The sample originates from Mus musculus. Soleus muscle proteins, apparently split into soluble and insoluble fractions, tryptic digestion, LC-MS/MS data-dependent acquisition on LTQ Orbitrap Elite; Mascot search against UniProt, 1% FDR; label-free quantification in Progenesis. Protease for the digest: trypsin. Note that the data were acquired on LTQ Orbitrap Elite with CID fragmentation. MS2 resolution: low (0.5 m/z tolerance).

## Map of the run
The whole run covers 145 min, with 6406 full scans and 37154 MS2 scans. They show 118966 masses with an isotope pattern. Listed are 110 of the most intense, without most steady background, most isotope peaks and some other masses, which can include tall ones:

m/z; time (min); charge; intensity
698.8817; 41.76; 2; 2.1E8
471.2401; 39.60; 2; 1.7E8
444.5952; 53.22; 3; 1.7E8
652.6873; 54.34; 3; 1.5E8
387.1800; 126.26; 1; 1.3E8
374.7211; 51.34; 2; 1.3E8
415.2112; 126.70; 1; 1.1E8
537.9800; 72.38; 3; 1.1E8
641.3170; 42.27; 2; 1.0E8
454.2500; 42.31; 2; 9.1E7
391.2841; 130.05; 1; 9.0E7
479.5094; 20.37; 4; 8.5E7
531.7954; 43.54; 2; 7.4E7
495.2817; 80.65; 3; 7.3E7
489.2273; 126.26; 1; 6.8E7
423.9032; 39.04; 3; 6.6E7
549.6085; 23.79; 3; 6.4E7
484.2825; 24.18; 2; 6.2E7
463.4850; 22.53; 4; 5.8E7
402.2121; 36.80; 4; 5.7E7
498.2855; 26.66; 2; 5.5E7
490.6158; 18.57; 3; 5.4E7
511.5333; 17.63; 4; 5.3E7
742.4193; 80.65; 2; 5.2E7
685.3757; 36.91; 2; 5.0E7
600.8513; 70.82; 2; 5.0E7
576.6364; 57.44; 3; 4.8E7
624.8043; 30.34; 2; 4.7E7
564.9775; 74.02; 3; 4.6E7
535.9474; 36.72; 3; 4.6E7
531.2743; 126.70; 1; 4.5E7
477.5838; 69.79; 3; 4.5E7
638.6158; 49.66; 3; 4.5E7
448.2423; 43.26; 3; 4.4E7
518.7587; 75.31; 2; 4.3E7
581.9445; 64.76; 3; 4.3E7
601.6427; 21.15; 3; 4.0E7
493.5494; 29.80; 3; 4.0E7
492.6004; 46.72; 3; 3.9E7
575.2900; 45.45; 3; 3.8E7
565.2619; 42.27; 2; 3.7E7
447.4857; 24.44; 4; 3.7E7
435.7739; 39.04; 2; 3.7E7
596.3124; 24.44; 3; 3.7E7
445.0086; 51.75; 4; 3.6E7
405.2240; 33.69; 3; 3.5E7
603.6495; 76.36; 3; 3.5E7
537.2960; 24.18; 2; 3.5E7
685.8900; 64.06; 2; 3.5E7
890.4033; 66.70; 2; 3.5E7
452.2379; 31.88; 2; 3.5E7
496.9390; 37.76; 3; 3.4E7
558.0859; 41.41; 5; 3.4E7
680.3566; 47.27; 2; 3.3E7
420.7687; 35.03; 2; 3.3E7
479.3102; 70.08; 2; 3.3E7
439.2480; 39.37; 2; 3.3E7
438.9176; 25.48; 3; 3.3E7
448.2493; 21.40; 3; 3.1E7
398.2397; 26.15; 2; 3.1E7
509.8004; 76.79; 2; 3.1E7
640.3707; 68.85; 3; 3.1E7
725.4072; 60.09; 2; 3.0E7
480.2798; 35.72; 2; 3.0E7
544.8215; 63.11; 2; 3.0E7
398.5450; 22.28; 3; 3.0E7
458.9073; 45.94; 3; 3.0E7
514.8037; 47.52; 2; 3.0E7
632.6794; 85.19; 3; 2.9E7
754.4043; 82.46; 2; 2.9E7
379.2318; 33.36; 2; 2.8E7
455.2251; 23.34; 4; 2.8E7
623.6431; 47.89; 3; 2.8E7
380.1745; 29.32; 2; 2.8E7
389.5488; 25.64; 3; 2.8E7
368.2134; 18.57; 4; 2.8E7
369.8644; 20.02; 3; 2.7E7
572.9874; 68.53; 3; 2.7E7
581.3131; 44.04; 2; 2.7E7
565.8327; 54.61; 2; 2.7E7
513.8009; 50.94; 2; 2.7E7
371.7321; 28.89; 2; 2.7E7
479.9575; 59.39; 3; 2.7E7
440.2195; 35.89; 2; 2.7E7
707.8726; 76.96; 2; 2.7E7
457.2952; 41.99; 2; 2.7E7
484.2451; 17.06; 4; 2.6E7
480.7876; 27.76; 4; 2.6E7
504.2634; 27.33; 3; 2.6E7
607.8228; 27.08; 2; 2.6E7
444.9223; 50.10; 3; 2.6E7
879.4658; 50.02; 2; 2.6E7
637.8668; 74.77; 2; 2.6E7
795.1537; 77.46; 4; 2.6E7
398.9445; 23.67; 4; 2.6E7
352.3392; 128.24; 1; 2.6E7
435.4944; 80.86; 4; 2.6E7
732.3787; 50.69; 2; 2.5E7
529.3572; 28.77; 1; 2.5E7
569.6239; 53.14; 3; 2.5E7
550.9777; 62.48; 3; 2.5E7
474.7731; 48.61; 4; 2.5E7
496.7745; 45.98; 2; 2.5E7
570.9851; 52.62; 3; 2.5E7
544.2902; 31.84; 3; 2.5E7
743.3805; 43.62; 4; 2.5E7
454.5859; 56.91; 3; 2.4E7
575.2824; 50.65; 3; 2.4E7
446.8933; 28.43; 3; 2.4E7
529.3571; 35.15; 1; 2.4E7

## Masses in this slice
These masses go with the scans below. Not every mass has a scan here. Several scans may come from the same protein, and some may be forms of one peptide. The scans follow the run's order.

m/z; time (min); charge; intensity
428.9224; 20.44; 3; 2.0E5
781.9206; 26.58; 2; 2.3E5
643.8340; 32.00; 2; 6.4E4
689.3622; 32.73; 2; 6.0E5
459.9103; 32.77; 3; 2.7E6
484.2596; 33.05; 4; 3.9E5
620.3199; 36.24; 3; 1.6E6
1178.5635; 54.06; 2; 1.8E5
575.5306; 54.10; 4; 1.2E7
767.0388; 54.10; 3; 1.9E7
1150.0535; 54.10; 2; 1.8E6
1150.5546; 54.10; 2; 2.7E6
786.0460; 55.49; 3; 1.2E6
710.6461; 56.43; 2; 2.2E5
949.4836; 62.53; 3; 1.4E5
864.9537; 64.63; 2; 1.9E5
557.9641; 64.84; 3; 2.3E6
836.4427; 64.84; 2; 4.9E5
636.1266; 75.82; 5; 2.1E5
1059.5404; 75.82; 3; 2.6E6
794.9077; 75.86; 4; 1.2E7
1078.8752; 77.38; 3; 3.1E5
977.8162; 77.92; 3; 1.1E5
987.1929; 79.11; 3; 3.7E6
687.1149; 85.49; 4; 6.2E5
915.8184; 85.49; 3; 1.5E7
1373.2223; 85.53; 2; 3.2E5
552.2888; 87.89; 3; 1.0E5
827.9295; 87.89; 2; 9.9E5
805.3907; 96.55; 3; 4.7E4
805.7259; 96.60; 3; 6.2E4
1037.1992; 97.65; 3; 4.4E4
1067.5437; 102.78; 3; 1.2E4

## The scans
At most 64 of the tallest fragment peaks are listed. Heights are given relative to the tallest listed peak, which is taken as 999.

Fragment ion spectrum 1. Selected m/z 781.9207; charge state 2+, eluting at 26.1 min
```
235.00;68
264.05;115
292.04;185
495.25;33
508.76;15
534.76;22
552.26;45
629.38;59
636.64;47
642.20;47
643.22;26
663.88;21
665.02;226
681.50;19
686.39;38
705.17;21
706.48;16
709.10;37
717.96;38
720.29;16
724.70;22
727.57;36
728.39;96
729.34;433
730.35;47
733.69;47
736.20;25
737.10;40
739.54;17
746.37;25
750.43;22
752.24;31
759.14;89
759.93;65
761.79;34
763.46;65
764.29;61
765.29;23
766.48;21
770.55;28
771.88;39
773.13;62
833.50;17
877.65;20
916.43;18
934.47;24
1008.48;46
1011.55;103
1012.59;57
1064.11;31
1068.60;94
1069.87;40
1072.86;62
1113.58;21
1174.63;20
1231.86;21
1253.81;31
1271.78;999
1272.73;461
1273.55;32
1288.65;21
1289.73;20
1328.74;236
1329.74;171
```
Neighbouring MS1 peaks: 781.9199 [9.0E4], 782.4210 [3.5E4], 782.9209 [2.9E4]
Fragment matches: -
Sequences that fit: no reliable match

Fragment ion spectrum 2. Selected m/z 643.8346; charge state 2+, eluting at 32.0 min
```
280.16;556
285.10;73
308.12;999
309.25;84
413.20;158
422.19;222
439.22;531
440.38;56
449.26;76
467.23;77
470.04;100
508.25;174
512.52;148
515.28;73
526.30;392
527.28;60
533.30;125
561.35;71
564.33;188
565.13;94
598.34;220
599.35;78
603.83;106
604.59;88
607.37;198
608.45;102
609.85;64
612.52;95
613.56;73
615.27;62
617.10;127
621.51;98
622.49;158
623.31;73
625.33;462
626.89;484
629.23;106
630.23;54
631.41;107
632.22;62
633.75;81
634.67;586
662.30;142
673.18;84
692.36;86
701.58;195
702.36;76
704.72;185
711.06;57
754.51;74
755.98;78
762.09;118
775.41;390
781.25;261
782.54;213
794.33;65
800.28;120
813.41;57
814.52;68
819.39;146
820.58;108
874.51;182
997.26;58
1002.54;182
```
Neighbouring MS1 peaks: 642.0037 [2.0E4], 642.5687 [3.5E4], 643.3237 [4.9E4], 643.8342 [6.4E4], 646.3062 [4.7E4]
Fragment matches: 285.10 -> b2; 413.20 -> b3; 515.28 -> y4-H2O; 533.30 -> y4; 607.37 -> b5-H2O; 608.45 -> b5-H2O isotope; 625.33 -> b5; 634.67 -> prec-H2O++; 662.30 -> y5; 754.51 -> b6; 775.41 -> y6; 874.51 -> y7; 1002.54 -> y8
Sequences that fit: {"(cam)-LNQVLEEEQK": "medium"}

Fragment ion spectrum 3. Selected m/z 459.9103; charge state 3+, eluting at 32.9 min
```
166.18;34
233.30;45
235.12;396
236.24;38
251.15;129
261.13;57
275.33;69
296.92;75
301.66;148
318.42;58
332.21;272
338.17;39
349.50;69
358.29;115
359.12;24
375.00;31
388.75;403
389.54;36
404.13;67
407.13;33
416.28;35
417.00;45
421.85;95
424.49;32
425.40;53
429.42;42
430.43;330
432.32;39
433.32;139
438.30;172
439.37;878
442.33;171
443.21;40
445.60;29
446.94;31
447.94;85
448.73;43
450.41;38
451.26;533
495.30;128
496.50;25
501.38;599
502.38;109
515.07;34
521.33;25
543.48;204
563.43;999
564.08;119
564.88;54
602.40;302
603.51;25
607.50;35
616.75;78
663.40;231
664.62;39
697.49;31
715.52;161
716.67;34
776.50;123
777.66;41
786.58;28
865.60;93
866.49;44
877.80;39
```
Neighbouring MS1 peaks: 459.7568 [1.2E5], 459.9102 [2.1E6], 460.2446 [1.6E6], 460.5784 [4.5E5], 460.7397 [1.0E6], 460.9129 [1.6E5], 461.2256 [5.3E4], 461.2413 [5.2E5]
Fragment matches: 235.12 -> b2; 251.15 -> y4++; 275.33 -> y2; 301.66 -> y5++; 332.21 -> b3 or b6++; 358.29 -> y6++; 388.75 -> b7++; 430.43 -> b8-H2O++; 433.32 -> y8-H2O++; 439.37 -> b8++; 442.33 -> y8++; 495.30 -> b4; 496.50 -> b4 isotope; 501.38 -> y4; 502.38 -> y4 isotope; 543.48 -> b10-H2O++; 563.43 -> y10-H2O++; 602.40 -> y5; 603.51 -> y5 isotope; 663.40 -> b6; 697.49 -> y6-H2O; 715.52 -> y6; 716.67 -> y6 isotope; 776.50 -> b7; 777.66 -> b7 isotope; 786.58 -> y7; 865.60 -> y8-H2O
Sequences that fit: {"PHPYPALTPEQK": "high"}

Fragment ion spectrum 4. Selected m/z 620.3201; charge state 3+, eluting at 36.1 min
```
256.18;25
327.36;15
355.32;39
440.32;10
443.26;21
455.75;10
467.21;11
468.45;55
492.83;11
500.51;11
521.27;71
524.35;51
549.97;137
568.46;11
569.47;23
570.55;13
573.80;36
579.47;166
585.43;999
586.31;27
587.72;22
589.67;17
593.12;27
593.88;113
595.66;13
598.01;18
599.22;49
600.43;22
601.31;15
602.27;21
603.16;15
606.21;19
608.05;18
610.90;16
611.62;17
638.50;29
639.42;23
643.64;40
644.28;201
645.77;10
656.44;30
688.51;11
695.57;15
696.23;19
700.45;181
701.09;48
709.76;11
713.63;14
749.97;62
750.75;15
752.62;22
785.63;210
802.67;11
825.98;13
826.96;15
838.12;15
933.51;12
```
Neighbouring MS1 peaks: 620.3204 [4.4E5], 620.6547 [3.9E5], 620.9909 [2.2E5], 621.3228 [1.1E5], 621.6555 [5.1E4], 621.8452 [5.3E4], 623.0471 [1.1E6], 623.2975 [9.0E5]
Fragment matches: 355.32 -> b4; 443.26 -> b10++; 468.45 -> b5; 569.47 -> b6; 573.80 -> y11++; 602.27 -> y12++; 638.50 -> b7-H2O; 656.44 -> b7; 700.45 -> y6-H2O
Sequences that fit: {"AIAVLTSGGDAQGM(cam)NAAVR": "very low", "AIAVLTSGGD(cam)AQGMNAAVR": "very low"}
These differ only in where the modification sits.

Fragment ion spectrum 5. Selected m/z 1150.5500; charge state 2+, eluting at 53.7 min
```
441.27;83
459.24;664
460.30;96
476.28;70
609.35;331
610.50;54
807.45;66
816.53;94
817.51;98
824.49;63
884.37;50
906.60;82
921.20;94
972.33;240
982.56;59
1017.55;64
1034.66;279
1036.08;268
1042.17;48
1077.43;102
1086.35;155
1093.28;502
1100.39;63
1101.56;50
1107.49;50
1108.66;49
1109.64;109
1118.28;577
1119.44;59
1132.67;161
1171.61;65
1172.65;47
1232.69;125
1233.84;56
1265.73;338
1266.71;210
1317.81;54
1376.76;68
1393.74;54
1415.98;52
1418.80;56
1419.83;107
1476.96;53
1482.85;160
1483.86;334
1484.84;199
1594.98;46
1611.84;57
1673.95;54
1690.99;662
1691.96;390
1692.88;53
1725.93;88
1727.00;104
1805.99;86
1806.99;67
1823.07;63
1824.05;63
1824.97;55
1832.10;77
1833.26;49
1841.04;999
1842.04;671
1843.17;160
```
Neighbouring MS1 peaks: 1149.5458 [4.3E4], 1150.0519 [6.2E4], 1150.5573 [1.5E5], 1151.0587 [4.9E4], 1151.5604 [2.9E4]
Fragment matches: 441.27 -> y5-H2O; 459.24 -> y5; 460.30 -> y5 isotope; 476.28 -> b4-H2O; 609.35 -> b5; 610.50 -> b5 isotope; 807.45 -> y8-NH3; 824.49 -> y8; 906.60 -> b8; 921.20 -> b16++; 972.33 -> y18++; 982.56 -> y10; 1017.55 -> b9-NH3; 1034.66 -> b9; 1036.08 -> y19++; 1077.43 -> b20++; 1265.73 -> y12; 1266.71 -> y12 isotope; 1317.81 -> b11; 1393.74 -> y13; 1673.95 -> y16-NH3; 1690.99 -> y16; 1691.96 -> y16 isotope; 1725.93 -> b15; 1727.00 -> b15 isotope; 1805.99 -> y17; 1806.99 -> y17 isotope; 1823.07 -> b16-H2O; 1841.04 -> b16; 1842.04 -> b16 isotope
Sequences that fit: {"DIKHDPSLQPWSASYDPGSAK as its M+1 isotope": "fairly high"}

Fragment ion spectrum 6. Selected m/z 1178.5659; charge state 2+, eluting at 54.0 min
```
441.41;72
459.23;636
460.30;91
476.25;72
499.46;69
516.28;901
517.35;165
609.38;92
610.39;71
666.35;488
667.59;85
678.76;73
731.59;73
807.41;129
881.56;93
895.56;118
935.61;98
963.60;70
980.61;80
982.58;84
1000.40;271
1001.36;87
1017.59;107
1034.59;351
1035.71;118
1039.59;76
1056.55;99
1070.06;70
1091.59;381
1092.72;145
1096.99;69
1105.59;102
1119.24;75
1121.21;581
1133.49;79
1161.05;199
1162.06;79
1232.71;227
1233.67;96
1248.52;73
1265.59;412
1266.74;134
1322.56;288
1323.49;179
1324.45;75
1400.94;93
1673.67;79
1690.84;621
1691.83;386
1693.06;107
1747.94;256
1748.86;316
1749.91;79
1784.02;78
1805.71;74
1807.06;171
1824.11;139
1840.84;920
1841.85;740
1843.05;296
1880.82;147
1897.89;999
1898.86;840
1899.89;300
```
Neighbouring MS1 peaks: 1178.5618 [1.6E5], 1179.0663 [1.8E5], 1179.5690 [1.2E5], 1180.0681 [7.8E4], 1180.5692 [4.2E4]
Fragment matches: 441.41 -> y5-H2O; 459.23 -> y5; 460.30 -> y5 isotope; 666.35 -> b5; 731.59 -> b12++; 807.41 -> y8-NH3; 895.56 -> y9; 935.61 -> a8; 963.60 -> b8; 982.58 -> y10; 1000.40 -> y18++; 1070.06 -> b19++; 1091.59 -> b9; 1092.72 -> b9 isotope; 1105.59 -> b20++; 1121.21 -> y20++; 1248.52 -> y12-NH3; 1265.59 -> y12; 1266.74 -> y12 isotope; 1673.67 -> y16-NH3; 1690.84 -> y16; 1691.83 -> y16 isotope; 1805.71 -> y17; 1880.82 -> b16-NH3; 1897.89 -> b16; 1898.86 -> b16 isotope
Sequences that fit: {"DIKH(cam)DPSLQPWSASYDPGSAK": "low", "DIKHD(cam)PSLQPWSASYDPGSAK": "very low", "(cam)-DIKHDPSLQPWSASYDPGSAK": "very low"}
These differ only in where the modification sits.

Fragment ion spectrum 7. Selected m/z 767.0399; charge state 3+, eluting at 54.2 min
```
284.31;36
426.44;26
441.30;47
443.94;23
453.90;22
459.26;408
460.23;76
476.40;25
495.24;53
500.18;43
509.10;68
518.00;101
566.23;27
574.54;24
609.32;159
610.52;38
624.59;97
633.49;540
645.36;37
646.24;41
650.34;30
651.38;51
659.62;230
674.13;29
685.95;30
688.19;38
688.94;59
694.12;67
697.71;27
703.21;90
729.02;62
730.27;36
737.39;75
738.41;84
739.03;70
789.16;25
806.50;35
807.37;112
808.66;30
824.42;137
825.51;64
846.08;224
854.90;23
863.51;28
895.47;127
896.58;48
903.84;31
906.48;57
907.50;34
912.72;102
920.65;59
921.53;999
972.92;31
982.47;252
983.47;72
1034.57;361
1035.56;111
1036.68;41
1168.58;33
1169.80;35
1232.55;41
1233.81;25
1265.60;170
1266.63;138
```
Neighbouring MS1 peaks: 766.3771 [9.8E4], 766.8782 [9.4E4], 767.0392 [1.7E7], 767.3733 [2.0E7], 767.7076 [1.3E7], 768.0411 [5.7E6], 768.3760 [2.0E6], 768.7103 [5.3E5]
Fragment matches: 441.30 -> y5-H2O; 453.90 -> b8++; 459.26 -> y5; 460.23 -> y5 isotope; 518.00 -> b9++; 566.23 -> b10++; 609.32 -> b5; 624.59 -> y12-H2O++; 633.49 -> y12++; 659.62 -> b11++; 703.21 -> b12++; 737.39 -> y7; 738.41 -> b13++; 807.37 -> y8-NH3; 824.42 -> y8; 825.51 -> y8 isotope; 846.08 -> y16++; 863.51 -> b15++; 895.47 -> y9; 896.58 -> y9 isotope; 906.48 -> b8; 907.50 -> b8 isotope; 982.47 -> y10; 983.47 -> y10 isotope; 1034.57 -> b9; 1035.56 -> b9 isotope; 1168.58 -> y11; 1265.60 -> y12; 1266.63 -> y12 isotope
Sequences that fit: {"DIKHDPSLQPWSASYDPGSAK": "high"}

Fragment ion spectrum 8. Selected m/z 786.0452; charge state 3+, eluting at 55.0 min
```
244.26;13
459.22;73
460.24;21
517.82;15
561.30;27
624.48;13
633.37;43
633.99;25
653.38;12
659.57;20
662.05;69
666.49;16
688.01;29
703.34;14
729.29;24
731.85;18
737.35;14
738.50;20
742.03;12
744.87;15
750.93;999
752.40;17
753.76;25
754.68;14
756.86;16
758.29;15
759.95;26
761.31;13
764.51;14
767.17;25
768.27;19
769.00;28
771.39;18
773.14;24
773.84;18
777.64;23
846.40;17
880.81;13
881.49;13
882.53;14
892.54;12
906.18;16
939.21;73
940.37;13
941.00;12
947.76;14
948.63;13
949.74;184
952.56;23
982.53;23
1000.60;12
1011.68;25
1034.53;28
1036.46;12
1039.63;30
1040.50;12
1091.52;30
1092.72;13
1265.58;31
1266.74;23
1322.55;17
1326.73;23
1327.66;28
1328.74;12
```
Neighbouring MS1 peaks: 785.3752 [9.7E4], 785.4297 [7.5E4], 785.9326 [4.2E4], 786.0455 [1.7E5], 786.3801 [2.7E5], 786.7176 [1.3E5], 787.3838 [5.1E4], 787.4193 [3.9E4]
Fragment matches: -
Sequences that fit: no peptide assigned

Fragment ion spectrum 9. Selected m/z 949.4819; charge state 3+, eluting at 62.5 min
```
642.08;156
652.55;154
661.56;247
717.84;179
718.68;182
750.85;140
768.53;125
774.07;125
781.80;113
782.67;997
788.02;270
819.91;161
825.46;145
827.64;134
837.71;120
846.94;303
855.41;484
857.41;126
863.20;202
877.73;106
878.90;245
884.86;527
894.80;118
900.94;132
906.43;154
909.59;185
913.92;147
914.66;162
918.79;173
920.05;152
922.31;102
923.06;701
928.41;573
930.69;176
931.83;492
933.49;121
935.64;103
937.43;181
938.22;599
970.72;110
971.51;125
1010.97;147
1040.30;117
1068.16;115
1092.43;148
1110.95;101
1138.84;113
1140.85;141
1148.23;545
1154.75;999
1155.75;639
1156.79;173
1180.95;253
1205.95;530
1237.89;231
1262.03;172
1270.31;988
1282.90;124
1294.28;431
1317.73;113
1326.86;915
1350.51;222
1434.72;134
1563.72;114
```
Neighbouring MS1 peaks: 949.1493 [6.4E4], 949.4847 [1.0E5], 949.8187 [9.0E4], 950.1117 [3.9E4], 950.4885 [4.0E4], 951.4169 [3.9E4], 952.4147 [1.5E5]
Fragment matches: 718.68 -> b12++; 782.67 -> b13++; 827.64 -> y7 or y14++; 846.94 -> b14++; 884.86 -> y22+++; 906.43 -> b8; 930.69 -> y23+++; 971.51 -> y16++; 1068.16 -> y18++; 1092.43 -> b9; 1148.23 -> y19++; 1154.75 -> y10; 1155.75 -> y10 isotope; 1180.95 -> b20++; 1205.95 -> y20++; 1237.89 -> b21++; 1270.31 -> y21++; 1282.90 -> y11; 1294.28 -> b22++; 1326.86 -> y22++; 1350.51 -> b23++
Sequences that fit: {"GHIEDC(cam)GHWTQ(deam)IEKPTEVNQILIK": "very low", "GHIEDC(cam)GHWTQIEKPTEVN(deam)QILIK": "very low", "GHIEDC(cam)GHWTQIEKPTEVNQ(deam)ILIK": "very low"}
These differ only in where the modification sits.

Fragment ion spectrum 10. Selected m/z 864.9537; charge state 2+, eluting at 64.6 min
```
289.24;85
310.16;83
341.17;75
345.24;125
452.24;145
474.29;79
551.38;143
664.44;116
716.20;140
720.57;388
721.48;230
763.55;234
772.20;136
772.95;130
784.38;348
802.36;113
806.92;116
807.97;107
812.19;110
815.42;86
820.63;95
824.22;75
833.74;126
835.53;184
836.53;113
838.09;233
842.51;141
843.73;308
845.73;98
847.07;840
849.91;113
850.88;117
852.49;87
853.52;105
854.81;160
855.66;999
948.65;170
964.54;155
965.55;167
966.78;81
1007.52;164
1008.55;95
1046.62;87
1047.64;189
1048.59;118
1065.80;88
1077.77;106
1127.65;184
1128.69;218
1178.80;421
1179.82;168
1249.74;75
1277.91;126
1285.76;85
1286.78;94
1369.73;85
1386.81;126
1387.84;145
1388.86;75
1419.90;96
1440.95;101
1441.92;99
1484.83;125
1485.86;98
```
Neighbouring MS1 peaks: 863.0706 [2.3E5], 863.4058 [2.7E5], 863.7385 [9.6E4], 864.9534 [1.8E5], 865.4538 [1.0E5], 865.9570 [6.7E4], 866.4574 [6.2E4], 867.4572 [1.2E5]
Fragment matches: 289.24 -> b2; 310.16 -> y2; 452.24 -> b3; 551.38 -> y5 or b4; 664.44 -> y6; 763.55 -> y7; 855.66 -> prec-H2O++; 948.65 -> y8; 1047.64 -> b8-H2O; 1077.77 -> y9; 1178.80 -> y10; 1179.82 -> y10 isotope; 1249.74 -> b10; 1277.91 -> y11; 1419.90 -> b12; 1440.95 -> y12; 1441.92 -> y12 isotope
Sequences that fit: {"C(cam)QYVTEK(cam)VLAAVYK": "low", "C(cam)QYVTE(cam)KVLAAVYK": "very low"}
These differ only in where the modification sits.

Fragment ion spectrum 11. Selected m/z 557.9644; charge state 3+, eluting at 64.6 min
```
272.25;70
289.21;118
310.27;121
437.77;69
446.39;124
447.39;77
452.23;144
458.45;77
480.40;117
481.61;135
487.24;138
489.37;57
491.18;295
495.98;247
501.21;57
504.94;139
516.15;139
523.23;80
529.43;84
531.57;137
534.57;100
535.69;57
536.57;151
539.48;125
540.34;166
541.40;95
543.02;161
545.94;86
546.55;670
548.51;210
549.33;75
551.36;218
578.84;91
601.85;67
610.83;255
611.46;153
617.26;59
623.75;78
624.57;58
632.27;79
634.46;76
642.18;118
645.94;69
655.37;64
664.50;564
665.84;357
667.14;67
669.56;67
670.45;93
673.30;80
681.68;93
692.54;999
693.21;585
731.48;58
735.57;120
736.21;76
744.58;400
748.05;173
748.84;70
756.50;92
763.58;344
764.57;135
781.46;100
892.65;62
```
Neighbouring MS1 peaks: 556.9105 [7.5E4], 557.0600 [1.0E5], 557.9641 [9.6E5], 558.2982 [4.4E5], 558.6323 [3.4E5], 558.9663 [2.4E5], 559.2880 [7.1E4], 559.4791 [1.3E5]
Fragment matches: 289.21 -> b2; 310.27 -> y2; 446.39 -> y8++ or b7-H2O++; 452.23 -> b3; 480.40 -> y4; 495.98 -> b8-H2O++; 504.94 -> b8++ or y13+++; 551.36 -> y5; 664.50 -> y6; 692.54 -> y12++; 756.50 -> y13++; 763.58 -> y7 or b13++; 781.46 -> b6
Sequences that fit: {"C(cam)QYVTEKVLAAVYK": "high"}

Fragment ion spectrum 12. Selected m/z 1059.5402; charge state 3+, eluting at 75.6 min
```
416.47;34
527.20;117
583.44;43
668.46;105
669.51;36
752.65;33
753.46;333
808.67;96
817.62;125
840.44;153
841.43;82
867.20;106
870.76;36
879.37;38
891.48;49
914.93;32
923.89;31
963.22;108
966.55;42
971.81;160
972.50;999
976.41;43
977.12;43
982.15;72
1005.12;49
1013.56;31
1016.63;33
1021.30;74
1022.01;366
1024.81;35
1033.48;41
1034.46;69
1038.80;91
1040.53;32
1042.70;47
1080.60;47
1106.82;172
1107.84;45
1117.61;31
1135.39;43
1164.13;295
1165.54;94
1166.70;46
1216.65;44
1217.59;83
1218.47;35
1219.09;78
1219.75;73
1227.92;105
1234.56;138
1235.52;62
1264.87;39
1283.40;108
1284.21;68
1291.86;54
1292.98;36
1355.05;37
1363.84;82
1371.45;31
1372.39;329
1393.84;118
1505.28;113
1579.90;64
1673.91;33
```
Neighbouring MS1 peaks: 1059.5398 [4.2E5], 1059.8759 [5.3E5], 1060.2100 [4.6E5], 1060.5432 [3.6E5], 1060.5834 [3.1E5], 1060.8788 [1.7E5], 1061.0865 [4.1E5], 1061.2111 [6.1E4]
Fragment matches: 416.47 -> y3; 527.20 -> y9++; 583.44 -> y10++; 668.46 -> y5; 669.51 -> y5 isotope; 808.67 -> y14-H2O++; 817.62 -> y14++; 840.44 -> y7; 841.43 -> y7 isotope; 867.20 -> y15++; 963.22 -> y17-H2O++; 972.50 -> y17++; 1022.01 -> y18++; 1034.46 -> y9-H2O; 1106.82 -> y20++; 1117.61 -> b10-H2O; 1135.39 -> b10; 1165.54 -> y10; 1166.70 -> y10 isotope; 1216.65 -> b11-H2O; 1217.59 -> b11-NH3; 1218.47 -> b11-NH3 isotope; 1227.92 -> y22++; 1234.56 -> b11; 1235.52 -> b11 isotope; 1291.86 -> y23++
Sequences that fit: {"YASIC(cam)QQNGIVPIVEPEILPDGDHDLKR": "high"}

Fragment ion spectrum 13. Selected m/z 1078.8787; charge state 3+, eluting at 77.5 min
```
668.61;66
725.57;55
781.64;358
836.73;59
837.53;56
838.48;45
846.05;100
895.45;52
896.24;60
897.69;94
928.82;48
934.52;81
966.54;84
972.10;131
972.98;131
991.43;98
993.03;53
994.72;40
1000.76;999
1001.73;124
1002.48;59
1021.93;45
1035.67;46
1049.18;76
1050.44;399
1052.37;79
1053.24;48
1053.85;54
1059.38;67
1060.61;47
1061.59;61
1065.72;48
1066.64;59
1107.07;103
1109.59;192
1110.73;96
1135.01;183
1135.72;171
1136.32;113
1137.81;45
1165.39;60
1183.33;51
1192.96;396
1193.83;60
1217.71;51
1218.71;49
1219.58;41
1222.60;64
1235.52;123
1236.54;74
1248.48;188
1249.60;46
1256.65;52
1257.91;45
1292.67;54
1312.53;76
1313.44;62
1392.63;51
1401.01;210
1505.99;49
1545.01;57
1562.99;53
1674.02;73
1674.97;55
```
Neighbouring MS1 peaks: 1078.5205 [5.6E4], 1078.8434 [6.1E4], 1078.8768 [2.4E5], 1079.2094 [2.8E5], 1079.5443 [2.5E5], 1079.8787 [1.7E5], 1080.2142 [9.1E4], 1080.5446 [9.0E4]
Fragment matches: 896.24 -> y15++; 934.52 -> y24+++; 972.10 -> y25+++; 1000.76 -> y17++ or y26+++; 1050.44 -> y18++; 1107.07 -> y19++; 1135.72 -> y20++ or b10; 1192.96 -> y21++; 1256.65 -> y22++; 1401.01 -> y24++
Sequences that fit: {"YASIC(cam)QQNGIVPIVEPEILPDGDHDLK(cm)R": "very low"}

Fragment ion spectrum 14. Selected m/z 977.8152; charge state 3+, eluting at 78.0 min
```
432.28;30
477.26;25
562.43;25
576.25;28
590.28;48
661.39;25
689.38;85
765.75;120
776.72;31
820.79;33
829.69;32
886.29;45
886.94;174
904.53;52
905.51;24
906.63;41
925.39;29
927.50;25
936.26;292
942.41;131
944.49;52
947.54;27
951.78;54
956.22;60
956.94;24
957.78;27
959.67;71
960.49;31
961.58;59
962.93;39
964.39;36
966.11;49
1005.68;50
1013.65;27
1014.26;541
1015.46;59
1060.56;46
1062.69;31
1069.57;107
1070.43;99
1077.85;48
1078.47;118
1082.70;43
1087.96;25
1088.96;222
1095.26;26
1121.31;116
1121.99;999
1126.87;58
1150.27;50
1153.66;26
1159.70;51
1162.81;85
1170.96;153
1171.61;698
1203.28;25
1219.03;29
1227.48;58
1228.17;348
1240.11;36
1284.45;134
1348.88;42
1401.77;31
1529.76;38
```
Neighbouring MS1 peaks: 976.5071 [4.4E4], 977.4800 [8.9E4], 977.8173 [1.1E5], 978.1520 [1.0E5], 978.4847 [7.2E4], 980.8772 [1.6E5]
Fragment matches: 477.26 -> b4; 590.28 -> b5; 689.38 -> b6; 765.75 -> y12++; 886.94 -> y14++; 904.53 -> b8; 905.51 -> b8 isotope; 936.26 -> y15++; 944.49 -> b9-NH3; 961.58 -> b9; 1014.26 -> y17++; 1060.56 -> b10; 1069.57 -> y18-H2O++; 1078.47 -> y18++; 1121.99 -> y19++; 1159.70 -> b11; 1162.81 -> y20-H2O++; 1171.61 -> y20++; 1228.17 -> y21++; 1284.45 -> y22++; 1529.76 -> y12
Sequences that fit: {"YAELLVSQGVVN(deam)QPEYEEEISKYDK": "very low", "YAELLVSQGVVNQ(deam)PEYEEEISKYDK": "very low", "YAELLVSQGVVNQPEYEEEISKYDK as its M+1 isotope": "very low"}

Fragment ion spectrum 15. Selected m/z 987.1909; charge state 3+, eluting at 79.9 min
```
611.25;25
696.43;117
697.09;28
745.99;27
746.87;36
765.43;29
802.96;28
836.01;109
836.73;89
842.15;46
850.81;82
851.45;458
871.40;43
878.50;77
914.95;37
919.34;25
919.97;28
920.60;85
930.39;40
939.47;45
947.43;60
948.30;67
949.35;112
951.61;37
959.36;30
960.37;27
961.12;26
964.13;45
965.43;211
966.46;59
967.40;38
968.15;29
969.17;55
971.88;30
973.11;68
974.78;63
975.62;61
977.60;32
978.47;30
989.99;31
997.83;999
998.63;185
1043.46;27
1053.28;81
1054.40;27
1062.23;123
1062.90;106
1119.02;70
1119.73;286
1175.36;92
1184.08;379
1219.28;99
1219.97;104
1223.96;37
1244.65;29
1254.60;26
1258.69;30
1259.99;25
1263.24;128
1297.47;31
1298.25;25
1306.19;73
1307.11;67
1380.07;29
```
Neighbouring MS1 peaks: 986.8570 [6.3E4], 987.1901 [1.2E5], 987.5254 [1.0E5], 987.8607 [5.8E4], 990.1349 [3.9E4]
Fragment matches: 802.96 -> y14++; 851.45 -> y15++; 878.50 -> y8; 920.60 -> y25+++; 947.43 -> b9-H2O; 949.35 -> y17++; 965.43 -> b9; 966.46 -> b9 isotope; 997.83 -> y18++; 1062.90 -> y19++; 1119.73 -> y20++; 1175.36 -> y21-H2O++; 1184.08 -> y21++; 1219.97 -> y22++; 1258.69 -> b12; 1263.24 -> y23++
Sequences that fit: {"SLFSSAENEPPVPLVGN(deam)WRPPQPVKGR": "low", "SLFSSAENEPPVPLVGNWRPPQ(deam)PVKGR": "very low", "SLFSSAENEPPVPLVGNWRPPQPVKGR as its M+1 isotope": "very low"}

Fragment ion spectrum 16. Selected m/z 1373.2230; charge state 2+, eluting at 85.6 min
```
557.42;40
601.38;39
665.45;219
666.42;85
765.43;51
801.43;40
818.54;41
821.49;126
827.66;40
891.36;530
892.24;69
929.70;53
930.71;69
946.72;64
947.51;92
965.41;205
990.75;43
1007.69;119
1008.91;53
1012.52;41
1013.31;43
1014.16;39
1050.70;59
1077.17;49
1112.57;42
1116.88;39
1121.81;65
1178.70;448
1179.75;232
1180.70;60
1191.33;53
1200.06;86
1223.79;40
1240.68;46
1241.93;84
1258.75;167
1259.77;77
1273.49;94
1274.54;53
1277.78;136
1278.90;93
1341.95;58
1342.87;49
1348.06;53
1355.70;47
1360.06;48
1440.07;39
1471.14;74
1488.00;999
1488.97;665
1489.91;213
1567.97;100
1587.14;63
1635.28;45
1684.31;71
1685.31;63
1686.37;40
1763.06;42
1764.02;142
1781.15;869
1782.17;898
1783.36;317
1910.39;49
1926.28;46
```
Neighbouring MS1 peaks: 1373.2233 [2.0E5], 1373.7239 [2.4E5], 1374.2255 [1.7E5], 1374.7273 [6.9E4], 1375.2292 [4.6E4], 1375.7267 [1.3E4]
Fragment matches: 665.45 -> y6; 666.42 -> y6 isotope; 818.54 -> b8-H2O; 821.49 -> y7; 891.36 -> y16++; 947.51 -> b9-H2O; 965.41 -> b9; 990.75 -> y8-NH3; 1007.69 -> y8; 1077.17 -> y19++; 1121.81 -> y9; 1178.70 -> y10; 1179.75 -> y10 isotope; 1200.06 -> y22++; 1240.68 -> b12-H2O; 1258.75 -> b12; 1273.49 -> y23++; 1277.78 -> y11; 1278.90 -> y11 isotope; 1355.70 -> b13; 1488.00 -> y13; 1488.97 -> y13 isotope; 1567.97 -> b15; 1587.14 -> y14; 1763.06 -> y16-H2O; 1764.02 -> y16-NH3; 1781.15 -> y16; 1782.17 -> y16 isotope
Sequences that fit: {"SLFSSAENEPPVPLVGNWRPPQPVK": "high"}

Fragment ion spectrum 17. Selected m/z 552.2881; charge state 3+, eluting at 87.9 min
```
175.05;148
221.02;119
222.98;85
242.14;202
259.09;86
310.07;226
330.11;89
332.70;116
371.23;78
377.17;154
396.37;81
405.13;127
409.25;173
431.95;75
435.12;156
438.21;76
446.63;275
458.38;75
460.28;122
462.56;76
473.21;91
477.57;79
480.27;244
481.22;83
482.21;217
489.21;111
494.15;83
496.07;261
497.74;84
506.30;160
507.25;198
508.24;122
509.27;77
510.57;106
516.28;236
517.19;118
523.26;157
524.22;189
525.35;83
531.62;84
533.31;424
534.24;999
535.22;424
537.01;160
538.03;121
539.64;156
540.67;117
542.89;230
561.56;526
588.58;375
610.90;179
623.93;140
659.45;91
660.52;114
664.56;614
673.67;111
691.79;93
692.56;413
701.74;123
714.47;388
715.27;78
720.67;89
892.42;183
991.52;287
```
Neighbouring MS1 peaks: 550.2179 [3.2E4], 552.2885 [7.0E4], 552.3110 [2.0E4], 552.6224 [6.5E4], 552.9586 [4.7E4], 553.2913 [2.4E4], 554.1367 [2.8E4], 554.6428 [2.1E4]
Compared with scan 11, this peptide measures about 17.03 Da lighter. The peaks in common include scan 11's y2, y4 and y12++. Shifted by that mass: scan 11's b3 to 435.12.
Fragment matches: 310.07 -> y2; 332.70 -> y6++; 409.25 -> y3; 435.12 -> b3; 446.63 -> b7++ or y8++; 480.27 -> y4; 481.22 -> y4 isotope; 533.31 -> y5-H2O; 534.24 -> b4; 535.22 -> b4 isotope; 561.56 -> y10++; 588.58 -> b10++; 610.90 -> y11++; 623.93 -> b11++; 664.56 -> y6 or b12-H2O++; 673.67 -> b12++; 692.56 -> y12++; 892.42 -> b7; 991.52 -> b8
Sequences that fit: {"C(cam)Q(-nh3)YVTEKVLAAVYK": "fairly high"}

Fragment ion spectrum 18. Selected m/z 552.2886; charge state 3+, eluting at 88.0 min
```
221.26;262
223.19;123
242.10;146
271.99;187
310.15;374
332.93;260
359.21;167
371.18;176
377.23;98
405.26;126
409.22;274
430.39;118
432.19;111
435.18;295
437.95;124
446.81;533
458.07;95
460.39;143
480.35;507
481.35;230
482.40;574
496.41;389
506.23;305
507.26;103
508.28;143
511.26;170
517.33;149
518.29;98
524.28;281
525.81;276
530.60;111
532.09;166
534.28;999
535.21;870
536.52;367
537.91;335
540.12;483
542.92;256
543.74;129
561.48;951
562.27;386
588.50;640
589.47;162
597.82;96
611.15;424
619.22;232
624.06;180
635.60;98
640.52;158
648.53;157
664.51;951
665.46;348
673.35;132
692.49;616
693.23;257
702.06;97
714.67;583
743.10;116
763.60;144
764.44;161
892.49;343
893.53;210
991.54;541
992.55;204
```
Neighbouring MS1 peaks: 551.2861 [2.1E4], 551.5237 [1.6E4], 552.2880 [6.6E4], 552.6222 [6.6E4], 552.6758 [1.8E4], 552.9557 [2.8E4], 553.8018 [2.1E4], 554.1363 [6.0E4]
Same precursor as scan 17 and at about the same time. Recurring here: scan 17's b12++, y2, y3, y4, y6++, y10++, y11++ and y12++.
Fragment matches: 310.15 -> y2; 332.93 -> y6++; 409.22 -> y3; 435.18 -> b3; 437.95 -> b7-H2O++ or y8-NH3++; 480.35 -> y4; 496.41 -> b8++; 534.28 -> b4; 561.48 -> y10++; 588.50 -> b10++; 611.15 -> y11++; 624.06 -> b11++; 664.51 -> y6; 665.46 -> y6 isotope; 673.35 -> b12++; 692.49 -> y12++; 763.60 -> y7; 764.44 -> b6; 892.49 -> b7; 893.53 -> b7 isotope; 991.54 -> b8; 992.55 -> b8 isotope
Sequences that fit: {"C(cam)Q(-nh3)YVTEKVLAAVYK": "fairly high"}

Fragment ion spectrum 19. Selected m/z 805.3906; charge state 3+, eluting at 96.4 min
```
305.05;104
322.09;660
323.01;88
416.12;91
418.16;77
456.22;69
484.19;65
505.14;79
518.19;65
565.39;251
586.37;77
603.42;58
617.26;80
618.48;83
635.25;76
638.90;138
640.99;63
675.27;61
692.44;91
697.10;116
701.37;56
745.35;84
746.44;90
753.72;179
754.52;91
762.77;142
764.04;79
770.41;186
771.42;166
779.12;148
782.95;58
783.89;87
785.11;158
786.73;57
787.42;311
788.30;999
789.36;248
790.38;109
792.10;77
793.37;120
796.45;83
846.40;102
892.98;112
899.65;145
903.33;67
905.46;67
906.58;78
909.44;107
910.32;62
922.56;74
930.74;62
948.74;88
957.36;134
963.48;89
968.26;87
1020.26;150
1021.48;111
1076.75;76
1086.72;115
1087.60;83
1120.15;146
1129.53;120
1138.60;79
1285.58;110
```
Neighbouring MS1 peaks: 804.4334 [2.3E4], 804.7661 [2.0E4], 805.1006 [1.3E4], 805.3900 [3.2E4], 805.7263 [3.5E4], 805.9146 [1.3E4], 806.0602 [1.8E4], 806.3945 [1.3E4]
Fragment matches: 565.39 -> y10++; 617.26 -> b6; 638.90 -> y11++; 753.72 -> y13++; 785.11 -> b14++; 846.40 -> y7; 899.65 -> y15++; 903.33 -> y8; 948.74 -> b17++; 963.48 -> y17++; 1020.26 -> y18++; 1076.75 -> y19++; 1129.53 -> y10; 1138.60 -> b10; 1285.58 -> b11
Sequences that fit: {"DFLLGAYQTEFPEGPTEQLMK": "fairly high"}

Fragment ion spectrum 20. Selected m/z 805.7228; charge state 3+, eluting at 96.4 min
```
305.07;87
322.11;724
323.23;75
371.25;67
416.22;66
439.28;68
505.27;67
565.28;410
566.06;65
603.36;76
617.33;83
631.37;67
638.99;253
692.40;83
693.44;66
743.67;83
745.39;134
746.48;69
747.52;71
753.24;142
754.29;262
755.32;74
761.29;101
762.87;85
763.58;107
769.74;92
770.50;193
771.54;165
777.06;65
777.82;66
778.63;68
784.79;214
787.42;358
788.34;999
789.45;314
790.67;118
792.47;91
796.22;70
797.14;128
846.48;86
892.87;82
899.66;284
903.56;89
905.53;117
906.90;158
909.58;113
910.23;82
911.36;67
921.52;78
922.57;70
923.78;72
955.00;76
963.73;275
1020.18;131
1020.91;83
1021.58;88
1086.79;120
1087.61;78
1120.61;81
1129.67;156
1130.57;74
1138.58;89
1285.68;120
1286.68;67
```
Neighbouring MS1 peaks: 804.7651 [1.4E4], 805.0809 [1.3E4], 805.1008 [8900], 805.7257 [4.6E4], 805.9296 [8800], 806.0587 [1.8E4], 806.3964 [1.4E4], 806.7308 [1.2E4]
Fragment matches: 565.28 -> y10++; 617.33 -> b6; 631.37 -> y5-NH3; 638.99 -> y11++; 747.52 -> b13-H2O++; 754.29 -> y13++; 784.79 -> b14++; 846.48 -> y7; 899.66 -> y15++; 903.56 -> y8; 963.73 -> y17++; 1020.18 -> y18++; 1120.61 -> b10-H2O; 1129.67 -> y10; 1130.57 -> y10 isotope; 1138.58 -> b10; 1285.68 -> b11; 1286.68 -> b11 isotope
Sequences that fit: {"DFLLGAYQTEFPEGPTEQLMK as its M+1 isotope": "medium"}

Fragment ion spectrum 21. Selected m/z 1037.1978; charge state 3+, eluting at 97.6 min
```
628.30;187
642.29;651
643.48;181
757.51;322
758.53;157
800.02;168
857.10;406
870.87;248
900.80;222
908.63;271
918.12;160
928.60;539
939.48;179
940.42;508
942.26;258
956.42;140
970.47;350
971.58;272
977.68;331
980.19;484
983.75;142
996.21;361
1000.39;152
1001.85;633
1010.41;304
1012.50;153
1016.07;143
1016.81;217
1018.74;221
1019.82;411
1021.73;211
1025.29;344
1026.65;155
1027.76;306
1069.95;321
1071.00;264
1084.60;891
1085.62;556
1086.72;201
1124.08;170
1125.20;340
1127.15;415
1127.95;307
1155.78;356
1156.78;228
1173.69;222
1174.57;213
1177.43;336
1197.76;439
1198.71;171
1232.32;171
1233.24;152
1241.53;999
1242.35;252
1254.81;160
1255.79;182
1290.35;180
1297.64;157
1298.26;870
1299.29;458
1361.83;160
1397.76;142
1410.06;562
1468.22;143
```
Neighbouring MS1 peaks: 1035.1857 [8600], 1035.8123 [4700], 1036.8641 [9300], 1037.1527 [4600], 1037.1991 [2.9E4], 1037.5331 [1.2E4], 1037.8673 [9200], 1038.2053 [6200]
Fragment matches: 628.30 -> b6 or b12++; 642.29 -> y5; 643.48 -> y5 isotope; 757.51 -> y6 or b7; 800.02 -> y16++; 870.87 -> y18++; 942.26 -> y28+++; 970.47 -> y9; 977.68 -> y20++; 1027.76 -> y10; 1069.95 -> y22++ or b22++; 1084.60 -> y11; 1085.62 -> y11 isotope; 1127.15 -> y23++ or b24++; 1155.78 -> b11; 1156.78 -> b11 isotope; 1197.76 -> y12; 1198.71 -> y12 isotope; 1241.53 -> y25++; 1254.81 -> b12; 1297.64 -> y26++; 1361.83 -> y27++; 1397.76 -> y14; 1468.22 -> b30++
Sequences that fit: {"GDITKLEVDAIVNAANSSLLGGGGVDGC(cam)IHR as its M+1 isotope": "medium", "GDITKLEVDAIVN(deam)AANSSLLGGGGVDGC(cam)IHR": "very low"}

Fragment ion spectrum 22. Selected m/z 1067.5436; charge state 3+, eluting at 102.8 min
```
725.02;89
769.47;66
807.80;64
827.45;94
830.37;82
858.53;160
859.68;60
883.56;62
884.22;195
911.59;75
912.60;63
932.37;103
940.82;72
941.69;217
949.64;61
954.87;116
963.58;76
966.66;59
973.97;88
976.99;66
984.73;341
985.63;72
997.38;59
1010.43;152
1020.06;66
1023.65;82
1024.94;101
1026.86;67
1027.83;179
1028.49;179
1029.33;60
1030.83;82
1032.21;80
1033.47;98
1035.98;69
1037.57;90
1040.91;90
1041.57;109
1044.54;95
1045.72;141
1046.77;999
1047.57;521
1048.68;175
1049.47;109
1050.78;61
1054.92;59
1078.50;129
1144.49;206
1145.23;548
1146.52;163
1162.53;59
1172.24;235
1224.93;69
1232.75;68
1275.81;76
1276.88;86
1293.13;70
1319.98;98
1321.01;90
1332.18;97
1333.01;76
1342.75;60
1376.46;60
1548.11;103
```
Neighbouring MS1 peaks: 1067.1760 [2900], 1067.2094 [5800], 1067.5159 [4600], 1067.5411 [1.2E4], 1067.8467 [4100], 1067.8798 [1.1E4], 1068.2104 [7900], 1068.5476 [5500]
Fragment matches: 858.53 -> b8; 859.68 -> b8 isotope; 932.37 -> b18-H2O++; 949.64 -> y9; 984.73 -> b19++; 1028.49 -> b20++; 1046.77 -> y10; 1050.78 -> b10-H2O; 1232.75 -> y12; 1275.81 -> b25++; 1319.98 -> y13; 1321.01 -> y13 isotope; 1548.11 -> y15
Sequences that fit: {"GHHVAQLDPLGILDADLDSSVPADIISSTDK as its M+1 isotope": "fairly high"}

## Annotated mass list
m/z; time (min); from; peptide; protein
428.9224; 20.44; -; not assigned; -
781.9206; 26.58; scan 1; not assigned; -
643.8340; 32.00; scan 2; (cam)-LNQVLEEEQK (uncertain); Coq9, if the peptide is right
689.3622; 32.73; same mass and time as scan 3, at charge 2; PHPYPALTPEQK; Aldoa
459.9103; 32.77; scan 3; PHPYPALTPEQK; Aldoa
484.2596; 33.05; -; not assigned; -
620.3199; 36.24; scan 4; AIAVLTSGGDAQGM(cam)NAAVR (only a guess); Pfkm, if the peptide is right
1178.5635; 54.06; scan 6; DIKH(cam)DPSLQPWSASYDPGSAK (only a guess); Ca3, if the peptide is right
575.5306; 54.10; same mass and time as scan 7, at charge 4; DIKHDPSLQPWSASYDPGSAK; Ca3
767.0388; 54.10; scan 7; DIKHDPSLQPWSASYDPGSAK; Ca3
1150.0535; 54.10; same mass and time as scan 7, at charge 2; DIKHDPSLQPWSASYDPGSAK; Ca3
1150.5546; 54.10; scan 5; DIKHDPSLQPWSASYDPGSAK as its M+1 isotope; Ca3
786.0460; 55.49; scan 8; not assigned; -
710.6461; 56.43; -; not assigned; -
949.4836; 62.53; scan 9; GHIEDC(cam)GHWTQ(deam)IEKPTEVNQILIK (only a guess); Ephx2, if the peptide is right
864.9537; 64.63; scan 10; C(cam)QYVTEK(cam)VLAAVYK (uncertain); Aldoa (or a close relative), if the peptide is right
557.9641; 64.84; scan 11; C(cam)QYVTEKVLAAVYK; Aldoa (or a close relative)
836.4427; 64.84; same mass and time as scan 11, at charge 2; C(cam)QYVTEKVLAAVYK; Aldoa (or a close relative)
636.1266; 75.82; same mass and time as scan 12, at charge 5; YASIC(cam)QQNGIVPIVEPEILPDGDHDLKR; Aldoa (or a close relative)
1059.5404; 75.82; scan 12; YASIC(cam)QQNGIVPIVEPEILPDGDHDLKR; Aldoa (or a close relative)
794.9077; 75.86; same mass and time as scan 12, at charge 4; YASIC(cam)QQNGIVPIVEPEILPDGDHDLKR; Aldoa (or a close relative)
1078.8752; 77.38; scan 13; YASIC(cam)QQNGIVPIVEPEILPDGDHDLK(cm)R (only a guess); Aldoa (or a close relative), if the peptide is right
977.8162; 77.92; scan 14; YAELLVSQGVVN(deam)QPEYEEEISKYDK (only a guess); Ogdh, if the peptide is right
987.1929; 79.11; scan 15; SLFSSAENEPPVPLVGN(deam)WRPPQPVKGR (uncertain); Ca3, if the peptide is right
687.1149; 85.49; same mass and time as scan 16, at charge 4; SLFSSAENEPPVPLVGNWRPPQPVK; Ca3
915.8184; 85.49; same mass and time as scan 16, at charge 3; SLFSSAENEPPVPLVGNWRPPQPVK; Ca3
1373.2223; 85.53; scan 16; SLFSSAENEPPVPLVGNWRPPQPVK; Ca3
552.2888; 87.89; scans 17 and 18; C(cam)Q(-nh3)YVTEKVLAAVYK; Aldoa (or a close relative)
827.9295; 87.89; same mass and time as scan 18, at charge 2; C(cam)Q(-nh3)YVTEKVLAAVYK; Aldoa (or a close relative)
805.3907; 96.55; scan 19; DFLLGAYQTEFPEGPTEQLMK; Ephx2
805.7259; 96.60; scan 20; DFLLGAYQTEFPEGPTEQLMK as its M+1 isotope (uncertain); Ephx2, if the peptide is right
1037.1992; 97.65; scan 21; GDITKLEVDAIVNAANSSLLGGGGVDGC(cam)IHR as its M+1 isotope (modification uncertain); Macrod1
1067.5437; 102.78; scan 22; GHHVAQLDPLGILDADLDSSVPADIISSTDK as its M+1 isotope; Ogdh

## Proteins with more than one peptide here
- Scans 3, 11, 12, 17 and 18: 3 peptides of Fructose-bisphosphate aldolase A (Aldoa, P05064). These scans cover residues 2-13 and 174-215 of its 364 residues. 2 of the peptides could also come from a close relative. Scans 10 and 13 may belong here too.
- Scans 5, 7 and 16: 2 peptides of Carbonic anhydrase 3 (Ca3, P16015). These scans cover residues 37-57 and 227-251 of its 260 residues. Scans 6 and 15 may belong here too.